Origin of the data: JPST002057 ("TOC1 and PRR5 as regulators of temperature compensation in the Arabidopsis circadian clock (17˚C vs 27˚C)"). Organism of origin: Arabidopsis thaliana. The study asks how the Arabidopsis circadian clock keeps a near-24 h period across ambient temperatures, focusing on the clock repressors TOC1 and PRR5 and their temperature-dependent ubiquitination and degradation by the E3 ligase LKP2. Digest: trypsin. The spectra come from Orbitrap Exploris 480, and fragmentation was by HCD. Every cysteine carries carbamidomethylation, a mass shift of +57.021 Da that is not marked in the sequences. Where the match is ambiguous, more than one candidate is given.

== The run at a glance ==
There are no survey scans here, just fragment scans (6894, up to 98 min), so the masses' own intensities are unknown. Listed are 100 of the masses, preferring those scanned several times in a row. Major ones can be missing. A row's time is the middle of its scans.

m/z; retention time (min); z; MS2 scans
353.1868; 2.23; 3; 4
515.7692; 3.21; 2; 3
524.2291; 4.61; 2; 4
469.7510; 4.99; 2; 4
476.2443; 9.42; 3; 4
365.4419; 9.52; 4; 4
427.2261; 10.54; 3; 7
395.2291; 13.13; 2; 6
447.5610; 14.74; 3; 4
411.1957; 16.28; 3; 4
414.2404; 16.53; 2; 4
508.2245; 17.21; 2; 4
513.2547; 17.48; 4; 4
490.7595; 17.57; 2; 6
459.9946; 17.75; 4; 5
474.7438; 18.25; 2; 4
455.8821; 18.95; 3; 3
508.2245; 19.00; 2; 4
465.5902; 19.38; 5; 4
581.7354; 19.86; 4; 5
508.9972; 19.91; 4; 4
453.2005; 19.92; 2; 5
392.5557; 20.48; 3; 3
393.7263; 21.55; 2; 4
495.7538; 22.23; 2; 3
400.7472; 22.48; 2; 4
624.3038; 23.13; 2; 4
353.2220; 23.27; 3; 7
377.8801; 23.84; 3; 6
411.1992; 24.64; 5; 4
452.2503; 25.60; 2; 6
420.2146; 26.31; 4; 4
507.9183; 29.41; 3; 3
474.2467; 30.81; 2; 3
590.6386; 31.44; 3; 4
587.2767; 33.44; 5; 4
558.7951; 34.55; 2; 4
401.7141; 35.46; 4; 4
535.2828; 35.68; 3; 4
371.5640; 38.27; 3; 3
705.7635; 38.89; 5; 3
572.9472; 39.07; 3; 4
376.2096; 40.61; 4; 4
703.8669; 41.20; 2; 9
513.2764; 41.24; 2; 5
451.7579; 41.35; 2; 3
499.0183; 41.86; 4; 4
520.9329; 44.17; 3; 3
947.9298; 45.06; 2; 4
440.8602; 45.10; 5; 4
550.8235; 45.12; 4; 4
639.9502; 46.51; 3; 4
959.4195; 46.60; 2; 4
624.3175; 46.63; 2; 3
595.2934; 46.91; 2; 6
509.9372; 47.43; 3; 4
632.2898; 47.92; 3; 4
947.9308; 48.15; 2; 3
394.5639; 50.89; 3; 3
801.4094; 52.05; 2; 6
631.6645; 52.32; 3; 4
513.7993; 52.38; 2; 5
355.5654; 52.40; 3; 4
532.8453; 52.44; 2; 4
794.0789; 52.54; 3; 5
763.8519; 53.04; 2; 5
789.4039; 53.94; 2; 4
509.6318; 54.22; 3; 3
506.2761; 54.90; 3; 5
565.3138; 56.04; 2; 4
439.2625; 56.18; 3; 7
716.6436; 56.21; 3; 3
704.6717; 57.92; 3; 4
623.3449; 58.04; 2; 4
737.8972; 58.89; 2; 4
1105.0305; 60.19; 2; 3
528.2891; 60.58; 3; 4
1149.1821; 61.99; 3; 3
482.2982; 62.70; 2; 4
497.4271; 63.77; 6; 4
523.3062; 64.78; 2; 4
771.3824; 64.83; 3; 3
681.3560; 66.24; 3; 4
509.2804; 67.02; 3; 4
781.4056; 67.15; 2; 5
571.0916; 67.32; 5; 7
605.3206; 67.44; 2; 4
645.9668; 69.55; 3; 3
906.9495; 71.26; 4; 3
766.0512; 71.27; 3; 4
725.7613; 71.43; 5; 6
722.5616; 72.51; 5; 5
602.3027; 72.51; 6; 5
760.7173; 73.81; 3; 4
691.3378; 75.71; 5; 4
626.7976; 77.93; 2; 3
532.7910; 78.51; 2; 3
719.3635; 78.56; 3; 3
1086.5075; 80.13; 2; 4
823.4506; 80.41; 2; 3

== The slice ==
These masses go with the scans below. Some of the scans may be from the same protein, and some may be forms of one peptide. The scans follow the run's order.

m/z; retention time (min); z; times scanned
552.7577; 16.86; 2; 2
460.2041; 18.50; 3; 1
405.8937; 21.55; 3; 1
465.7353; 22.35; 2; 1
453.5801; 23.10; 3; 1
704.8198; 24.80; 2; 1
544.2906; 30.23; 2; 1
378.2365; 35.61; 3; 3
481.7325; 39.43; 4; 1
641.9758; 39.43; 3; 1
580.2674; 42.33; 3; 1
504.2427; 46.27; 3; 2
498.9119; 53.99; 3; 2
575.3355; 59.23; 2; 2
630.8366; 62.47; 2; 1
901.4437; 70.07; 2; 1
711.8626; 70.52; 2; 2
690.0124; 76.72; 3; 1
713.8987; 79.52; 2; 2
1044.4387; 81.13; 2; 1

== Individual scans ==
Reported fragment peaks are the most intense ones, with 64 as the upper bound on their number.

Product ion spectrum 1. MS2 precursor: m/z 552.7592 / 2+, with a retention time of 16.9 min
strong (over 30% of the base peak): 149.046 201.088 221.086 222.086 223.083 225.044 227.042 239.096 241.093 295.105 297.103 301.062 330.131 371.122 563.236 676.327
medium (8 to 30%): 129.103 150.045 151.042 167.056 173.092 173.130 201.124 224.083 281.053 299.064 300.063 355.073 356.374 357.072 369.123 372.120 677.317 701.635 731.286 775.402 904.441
Marked peaks: 563.24 [y5], 676.33 [y6], 201.09 [b2], 330.13 [b3], 775.40 [y7], 904.44 [y8], 173.09 [a2]
Assignment: AEEVLGGNCR
Chance of being right: 90%
Close rivals: none close

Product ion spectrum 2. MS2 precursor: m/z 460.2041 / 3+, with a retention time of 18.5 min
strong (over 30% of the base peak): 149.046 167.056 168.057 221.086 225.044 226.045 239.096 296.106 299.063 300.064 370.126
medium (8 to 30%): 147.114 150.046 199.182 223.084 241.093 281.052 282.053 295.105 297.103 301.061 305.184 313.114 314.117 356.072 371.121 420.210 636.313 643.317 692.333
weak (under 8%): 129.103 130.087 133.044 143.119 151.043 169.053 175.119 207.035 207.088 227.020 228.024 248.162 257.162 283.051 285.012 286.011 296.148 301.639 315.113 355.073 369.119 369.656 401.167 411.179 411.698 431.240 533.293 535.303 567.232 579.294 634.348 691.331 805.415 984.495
Marked peaks: 420.21 [y4], 305.18 [y3], 147.11 [y1], 129.10 [y1-H2O], 533.29 [y5], 634.35 [y6], 130.09 [y1-NH3], 133.04 [imm C(cam)], 248.16 [y2], 411.18 [b3], 567.23 [b5-H2O]
Assignment: SWHSSCTLDGTK
Chance of being right: 90%
Close rivals: none close

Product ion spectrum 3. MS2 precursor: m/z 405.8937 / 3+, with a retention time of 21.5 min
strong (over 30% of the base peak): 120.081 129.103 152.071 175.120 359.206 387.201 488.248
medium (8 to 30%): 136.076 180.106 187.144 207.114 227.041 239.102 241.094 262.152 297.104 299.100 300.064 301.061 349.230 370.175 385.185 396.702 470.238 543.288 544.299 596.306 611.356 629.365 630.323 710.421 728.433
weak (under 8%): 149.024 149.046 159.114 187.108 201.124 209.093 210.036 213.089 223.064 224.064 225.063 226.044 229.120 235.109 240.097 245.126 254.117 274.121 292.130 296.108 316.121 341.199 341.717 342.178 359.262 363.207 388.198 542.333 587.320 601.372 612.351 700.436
Marked peaks: 359.21 [y3], 175.12 [y1], 488.25 [y4], 629.37 [b7], 470.24 [y4-H2O], 611.36 [b7-H2O], 180.11 [y3(2+)], 728.43 [b8], 262.15 [y2], 710.42 [b8-H2O], 544.30 [y11(2+)], 587.32 [y5], 245.13 [y2-NH3], 601.37 [a7], 700.44 [a8], 542.33 [b6], 342.18 [y3-NH3], 341.20 [y3-H2O]
Assignment: KLSVGGSVEPSR
Chance of being right: 99%
Close rivals: none close

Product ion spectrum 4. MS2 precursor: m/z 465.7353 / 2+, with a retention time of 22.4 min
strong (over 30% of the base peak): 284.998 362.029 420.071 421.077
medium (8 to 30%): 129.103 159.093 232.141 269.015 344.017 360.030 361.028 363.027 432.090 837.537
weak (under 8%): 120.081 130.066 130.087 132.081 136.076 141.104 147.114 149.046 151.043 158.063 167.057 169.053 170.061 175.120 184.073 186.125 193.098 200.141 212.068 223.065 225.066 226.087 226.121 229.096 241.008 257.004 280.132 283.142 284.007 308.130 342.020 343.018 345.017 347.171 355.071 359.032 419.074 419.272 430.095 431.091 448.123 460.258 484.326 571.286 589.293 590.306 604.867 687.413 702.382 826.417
Marked peaks: 232.14 [y2], 229.10 [b2], 702.38 [y6], 460.26 [y4], 589.29 [y5], 212.07 [b2-NH3], 175.12 [y1], 571.29 [y5-H2O], 347.17 [y3]
Assignment: NNLELDGR
Chance of being right: 90%
Close rivals: none close

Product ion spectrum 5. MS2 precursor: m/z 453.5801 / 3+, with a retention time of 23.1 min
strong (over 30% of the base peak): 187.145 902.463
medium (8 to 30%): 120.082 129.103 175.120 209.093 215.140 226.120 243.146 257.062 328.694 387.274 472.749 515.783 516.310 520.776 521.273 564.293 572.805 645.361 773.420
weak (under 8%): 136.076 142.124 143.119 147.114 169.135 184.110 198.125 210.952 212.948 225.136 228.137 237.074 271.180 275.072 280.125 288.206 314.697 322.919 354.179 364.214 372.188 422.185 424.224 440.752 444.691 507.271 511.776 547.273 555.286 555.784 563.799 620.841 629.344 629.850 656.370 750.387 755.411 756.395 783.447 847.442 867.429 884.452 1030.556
Marked peaks: 187.15 [a2], 902.46 [y7], 773.42 [y6], 572.81 [y9(2+)], 175.12 [y1], 564.29 [y9-NH3(2+)], 515.78 [y8(2+)], 645.36 [y5], 387.27 [y3], 215.14 [b2], 243.15 [int(NK)], 288.21 [y2], 756.40 [y6-NH3], 372.19 [int(NKE)], 755.41 [y6-H2O], 884.45 [y7-H2O], 629.85 [y10(2+) M+1], 629.34 [y10(2+)], 354.18 [int(NKE-H2O)], 507.27 [y8-NH3(2+)], 563.80 [y9-H2O(2+)], 1030.56 [y8], 271.18 [y2-NH3], 228.14 [int(LN)]
Assignment: TLNKEQEEVLR
Chance of being right: 99%
Close rivals: none close

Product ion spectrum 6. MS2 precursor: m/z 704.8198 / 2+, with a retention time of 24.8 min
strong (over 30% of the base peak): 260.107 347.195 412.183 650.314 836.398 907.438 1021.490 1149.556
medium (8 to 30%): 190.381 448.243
Marked peaks: 836.40 [y7], 650.31 [y6], 907.44 [y8], 1021.49 [y9], 1149.56 [y10], 260.11 [b2]
Assignment: VCQNAWGSETTR
Chance of being right: 90%
Close rivals: none close

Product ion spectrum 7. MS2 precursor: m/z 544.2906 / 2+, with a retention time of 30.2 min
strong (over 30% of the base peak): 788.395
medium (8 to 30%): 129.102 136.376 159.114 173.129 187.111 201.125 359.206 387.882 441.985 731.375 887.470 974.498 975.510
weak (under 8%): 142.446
Marked peaks: 788.40 [y8], 887.47 [y9], 359.21 [y3], 173.13 [a2], 201.13 [b2], 975.51 [y10 M+1], 731.38 [y7], 974.50 [y10], 159.11 [int(SV-CO)], 187.11 [int(SV)]
Assignment: LSVGGSVEPSR
Chance of being right: 99%
Close rivals: none close

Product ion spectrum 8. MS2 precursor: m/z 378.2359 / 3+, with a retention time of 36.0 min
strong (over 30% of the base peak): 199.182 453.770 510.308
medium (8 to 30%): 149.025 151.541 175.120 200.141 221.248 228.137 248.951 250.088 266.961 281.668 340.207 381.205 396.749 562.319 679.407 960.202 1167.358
Marked peaks: 510.31 [y9(2+)], 453.77 [y8(2+)], 199.18 [a2], 200.14 [int(LN-CO)], 340.21 [y6(2+)], 679.41 [y6], 396.75 [y7(2+)], 175.12 [y1], 228.14 [int(LN)]
Assignment: ILNIPGRPPR
Chance of being right: 99%
Close rivals: none close

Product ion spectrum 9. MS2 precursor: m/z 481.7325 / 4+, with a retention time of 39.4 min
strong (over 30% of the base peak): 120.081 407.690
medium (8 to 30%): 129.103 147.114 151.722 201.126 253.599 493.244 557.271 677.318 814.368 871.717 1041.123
Marked peaks: 120.08 [imm F], 407.69 [y7(2+)], 129.10 [y1-H2O], 677.32 [y6], 814.37 [y7], 557.27 [y10(2+)], 147.11 [y1]
Assignment: GKYSEVFEGIHATDNEK
Chance of being right: 90%
Close rivals: none close

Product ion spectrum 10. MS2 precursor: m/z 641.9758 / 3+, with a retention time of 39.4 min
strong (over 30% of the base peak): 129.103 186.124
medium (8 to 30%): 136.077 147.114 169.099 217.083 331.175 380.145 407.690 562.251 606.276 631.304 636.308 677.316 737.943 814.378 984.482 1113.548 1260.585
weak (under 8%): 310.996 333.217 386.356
The same neutral mass as scan 9, in a different charge state and at about the same time. Shared peaks include scan 9's y1, y6, y7 and y7(2+).
Marked peaks: 129.10 [y1-H2O], 186.12 [b2], 814.38 [y7], 407.69 [y7(2+)], 606.28 [y5], 136.08 [imm Y], 380.15 [int(YSE)], 984.48 [y9], 677.32 [y6], 217.08 [int(SE)], 1260.59 [y11], 169.10 [b2-NH3], 147.11 [y1], 636.31 [p-NH3(3+)], 331.18 [b3-H2O]
Assignment: GKYSEVFEGIHATDNEK
Chance of being right: 90%
Close rivals: none close

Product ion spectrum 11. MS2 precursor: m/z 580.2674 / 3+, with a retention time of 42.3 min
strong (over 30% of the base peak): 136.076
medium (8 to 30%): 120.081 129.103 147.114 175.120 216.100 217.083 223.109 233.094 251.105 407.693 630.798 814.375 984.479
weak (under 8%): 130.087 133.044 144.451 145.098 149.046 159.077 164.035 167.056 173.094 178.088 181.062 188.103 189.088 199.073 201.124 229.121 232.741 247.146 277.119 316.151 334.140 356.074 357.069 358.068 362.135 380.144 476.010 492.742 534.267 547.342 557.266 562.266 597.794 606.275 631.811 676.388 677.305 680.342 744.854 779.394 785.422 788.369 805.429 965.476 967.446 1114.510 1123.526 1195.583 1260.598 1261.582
Against scan 9, the neutral mass is about 185.12 Da lighter. Shared peaks include that scan's y1, y6, y7, y7(2+) and y10(2+).
Marked peaks: 136.08 [imm Y], 223.11 [a2], 814.38 [y7], 630.80 [y11(2+)], 984.48 [y9], 217.08 [int(SE)], 120.08 [imm F], 129.10 [y1-H2O], 233.09 [b2-H2O], 407.69 [y7(2+)], 147.11 [y1], 251.11 [b2], 173.09 [int(AT)], 680.34 [y12(2+)], 334.14 [int(FEG)], 1260.60 [y11], 677.31 [y6], 788.37 [y14(2+)], 606.28 [y5], 277.12 [int(FE)], 201.12 [int(EV-CO)], 492.74 [y9(2+)], 557.27 [y10(2+)], 316.15 [int(SEV)], 130.09 [y1-NH3], 362.14 [b3-H2O], 967.45 [y9-NH3], 199.07 [int(SE-H2O)], 247.15 [int(VF)], 744.85 [y13(2+)], 189.09 [int(SE-CO)], 229.12 [int(EV)], 380.14 [b3], 145.10 [int(AT-CO)]
Assignment: YSEVFEGIHATDNEK
Chance of being right: 99%
Close rivals: none close

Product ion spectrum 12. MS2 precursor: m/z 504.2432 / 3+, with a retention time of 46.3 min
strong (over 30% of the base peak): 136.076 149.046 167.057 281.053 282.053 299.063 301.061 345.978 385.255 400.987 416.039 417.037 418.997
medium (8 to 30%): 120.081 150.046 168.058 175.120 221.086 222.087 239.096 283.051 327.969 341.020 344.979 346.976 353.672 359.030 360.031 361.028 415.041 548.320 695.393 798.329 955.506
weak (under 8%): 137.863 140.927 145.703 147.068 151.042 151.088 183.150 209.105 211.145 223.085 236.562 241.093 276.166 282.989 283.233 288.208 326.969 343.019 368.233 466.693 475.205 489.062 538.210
Marked peaks: 136.08 [imm Y], 385.26 [y3], 120.08 [imm F], 955.51 [y7], 175.12 [y1], 548.32 [y4], 695.39 [y5], 798.33 [b7-H2O], 538.21 [b5-H2O], 288.21 [y2], 368.23 [y3-NH3]
Assignment: EAM[Oxidation]AHPYFYPIR
Chance of being right: 90%
Close rivals: none close

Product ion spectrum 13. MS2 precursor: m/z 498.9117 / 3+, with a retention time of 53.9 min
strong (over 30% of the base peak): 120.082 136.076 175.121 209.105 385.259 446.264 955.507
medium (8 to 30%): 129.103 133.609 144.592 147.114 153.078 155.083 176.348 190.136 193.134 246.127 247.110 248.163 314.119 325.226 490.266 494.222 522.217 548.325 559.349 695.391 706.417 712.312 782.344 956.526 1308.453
Relative to scan 12, this peptide measures about 15.99 Da lighter. The peaks in common include that scan's y1, y3, y4, y5 and y7.
Marked peaks: 136.08 [imm Y], 385.26 [y3], 120.08 [imm F], 955.51 [y7], 175.12 [y1], 209.11 [int(AH)], 782.34 [b7-H2O], 522.22 [b5-H2O], 193.13 [y3(2+)], 695.39 [y5], 314.12 [b3-H2O], 548.33 [y4]
Assignment: EAMAHPYFYPIR
Chance of being right: 90%
Close rivals: none close

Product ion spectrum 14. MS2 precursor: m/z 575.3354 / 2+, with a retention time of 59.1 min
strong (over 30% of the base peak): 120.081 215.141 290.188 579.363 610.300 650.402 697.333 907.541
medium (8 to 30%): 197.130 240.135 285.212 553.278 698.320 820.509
Marked peaks: 579.36 [y5], 215.14 [a2], 907.54 [y9], 650.40 [y6], 290.19 [y5(2+)], 820.51 [y8]
Assignment: EISGLAPPLPR
Chance of being right: 90%
Close rivals: none close

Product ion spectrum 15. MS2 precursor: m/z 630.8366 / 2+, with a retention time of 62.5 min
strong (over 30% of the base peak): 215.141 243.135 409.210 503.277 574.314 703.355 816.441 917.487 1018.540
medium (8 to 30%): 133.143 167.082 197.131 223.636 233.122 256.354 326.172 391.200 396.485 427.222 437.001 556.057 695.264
Marked peaks: 703.36 [y6], 215.14 [a2], 574.31 [y5], 816.44 [y7], 1018.54 [y9], 917.49 [y8], 243.14 [b2], 503.28 [y4], 326.17 [b3-H2O], 427.22 [b4-H2O]
Assignment: ELTTLEAAAWR
Chance of being right: 90%
Close rivals: none close

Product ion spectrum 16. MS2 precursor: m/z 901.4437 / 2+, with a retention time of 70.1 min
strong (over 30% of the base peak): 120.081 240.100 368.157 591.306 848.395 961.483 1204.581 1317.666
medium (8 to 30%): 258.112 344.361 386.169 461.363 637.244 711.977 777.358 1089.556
Marked peaks: 368.16 [b3-H2O], 1204.58 [y11], 1317.67 [y12], 848.40 [y8], 240.10 [b2-H2O], 961.48 [y9], 591.31 [y5], 386.17 [b3], 258.11 [b2], 1089.56 [y10], 777.36 [y7]
Assignment: EQQVIDQLAADSEDLK
Chance of being right: 99%
Close rivals: none close

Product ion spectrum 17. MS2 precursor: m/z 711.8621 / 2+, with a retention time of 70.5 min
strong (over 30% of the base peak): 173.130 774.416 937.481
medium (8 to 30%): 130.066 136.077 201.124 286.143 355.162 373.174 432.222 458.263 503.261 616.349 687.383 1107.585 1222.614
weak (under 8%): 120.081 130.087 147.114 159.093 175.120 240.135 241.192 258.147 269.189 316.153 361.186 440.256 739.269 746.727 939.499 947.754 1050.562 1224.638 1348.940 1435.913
Marked peaks: 937.48 [y9], 173.13 [a2], 774.42 [y8], 1222.61 [y12], 373.17 [b4], 201.12 [b2], 687.38 [y7], 1107.59 [y11], 503.26 [y5], 136.08 [imm Y], 355.16 [b4-H2O], 616.35 [y6], 286.14 [int(IDG)], 432.22 [y4], 316.15 [b3], 175.12 [y1], 1050.56 [y10], 361.19 [y3]
Assignment: SIDGIYSALAAGER
Chance of being right: 99%
Close rivals: none close

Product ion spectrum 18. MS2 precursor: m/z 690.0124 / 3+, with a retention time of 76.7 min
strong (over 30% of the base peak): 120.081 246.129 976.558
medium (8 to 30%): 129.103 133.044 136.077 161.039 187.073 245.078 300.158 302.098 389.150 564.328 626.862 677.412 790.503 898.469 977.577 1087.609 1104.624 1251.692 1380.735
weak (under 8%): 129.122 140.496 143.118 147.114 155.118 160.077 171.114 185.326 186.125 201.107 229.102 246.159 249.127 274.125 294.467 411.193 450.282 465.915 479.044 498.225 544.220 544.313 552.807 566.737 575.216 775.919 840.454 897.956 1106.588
Marked peaks: 246.13 [a2], 976.56 [y8], 120.08 [imm F], 302.10 [int(DEG)], 677.41 [y5], 133.04 [a1], 1104.62 [y9], 790.50 [y6], 1251.69 [y10], 1380.74 [y11], 564.33 [y4], 389.15 [b3], 245.08 [int(DE)], 300.16 [int(EGI)], 129.10 [y1-H2O], 187.07 [int(EG)], 1087.61 [y9-NH3], 143.12 [int(GI-CO)], 450.28 [y3], 840.45 [y14(2+)], 897.96 [y15(2+)], 775.92 [y13(2+)], 274.13 [b2], 171.11 [int(GI)], 575.22 [b5], 147.11 [y1], 552.81 [y9(2+)]
Assignment: CIDEGIEFQGELLNFRK
Chance of being right: 99%
Close rivals: none close

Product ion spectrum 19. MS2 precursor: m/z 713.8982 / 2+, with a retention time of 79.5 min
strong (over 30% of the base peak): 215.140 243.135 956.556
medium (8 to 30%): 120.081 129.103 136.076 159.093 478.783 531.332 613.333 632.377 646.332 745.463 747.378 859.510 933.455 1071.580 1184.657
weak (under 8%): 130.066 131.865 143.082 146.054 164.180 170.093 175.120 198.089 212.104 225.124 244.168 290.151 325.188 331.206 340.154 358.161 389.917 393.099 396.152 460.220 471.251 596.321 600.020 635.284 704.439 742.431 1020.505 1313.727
Marked peaks: 956.56 [y9], 243.14 [b2], 215.14 [a2], 1184.66 [y11], 1071.58 [y10], 478.78 [y9(2+)], 632.38 [y6], 745.46 [y7], 859.51 [y8], 531.33 [y5], 1313.73 [y12], 358.16 [int(ELD)], 340.15 [int(ELD-H2O)], 212.10 [int(PN)], 325.19 [int(PNL)], 331.21 [y3], 225.12 [b2-H2O], 471.25 [b4], 175.12 [y1]
Assignment: IELDPNLTSLVGR
Chance of being right: 99%
Close rivals: none close

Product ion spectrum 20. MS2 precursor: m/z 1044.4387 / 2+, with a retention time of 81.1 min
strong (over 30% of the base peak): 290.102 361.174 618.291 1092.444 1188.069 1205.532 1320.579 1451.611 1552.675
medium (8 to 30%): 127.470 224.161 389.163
Marked peaks: 1092.44 [y8], 618.29 [y4], 290.10 [b3], 1552.68 [y12], 1320.58 [y10], 1451.61 [y11], 1205.53 [y9], 361.17 [a4], 389.16 [b4]
Assignment: SSDVFTMDLSEEEPCWR
Chance of being right: 90%
Close rivals: none close

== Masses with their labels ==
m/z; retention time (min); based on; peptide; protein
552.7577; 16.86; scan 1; AEEVLGGNCR; ADO1
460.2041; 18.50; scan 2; SWHSSCTLDGTK; ADO1 (or a close relative)
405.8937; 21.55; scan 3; KLSVGGSVEPSR; ADO1
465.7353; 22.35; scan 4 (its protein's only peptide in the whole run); NNLELDGR; Uncharacterized protein T25B15_20 (Q9FT57) (rests on one peptide)
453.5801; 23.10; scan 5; TLNKEQEEVLR; hypothetical protein (A0A178W3A8)
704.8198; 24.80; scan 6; VCQNAWGSETTR; ADO1
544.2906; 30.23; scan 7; LSVGGSVEPSR; ADO1
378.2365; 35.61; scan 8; ILNIPGRPPR; ADO1
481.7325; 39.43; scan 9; GKYSEVFEGIHATDNEK; CKA4
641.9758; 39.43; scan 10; GKYSEVFEGIHATDNEK; CKA4
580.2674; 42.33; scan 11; YSEVFEGIHATDNEK; CKA4
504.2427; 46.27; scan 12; EAM[Oxidation]AHPYFYPIR; CKA4
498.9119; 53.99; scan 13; EAMAHPYFYPIR; CKA4
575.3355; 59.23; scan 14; EISGLAPPLPR; ADO1
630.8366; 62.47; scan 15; ELTTLEAAAWR; ADO1
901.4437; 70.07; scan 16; EQQVIDQLAADSEDLK; REC1
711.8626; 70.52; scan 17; SIDGIYSALAAGER; ADO1
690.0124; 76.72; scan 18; CIDEGIEFQGELLNFRK; ADO1
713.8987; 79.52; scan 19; IELDPNLTSLVGR; CKA4
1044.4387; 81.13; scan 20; SSDVFTMDLSEEEPCWR; ADO1

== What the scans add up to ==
- Scans 1, 2, 3, 6, 7, 8, 14, 15, 17, 18 and 20: 11 peptides of Adagio protein 1 (ADO1, Q94BT6). These scans cover residues 74-83, 110-126, 175-188, 241-252, 271-293, 387-409, 479-495 and 559-568 of its 609 residues. 1 of the peptides could also come from a close relative.
- Scans 9, 10, 11, 12, 13 and 19: 4 peptides of Casein kinase II subunit alpha-4, chloroplastic (CKA4, O64816). These scans cover residues 141-157, 356-368 and 410-421 of its 432 residues.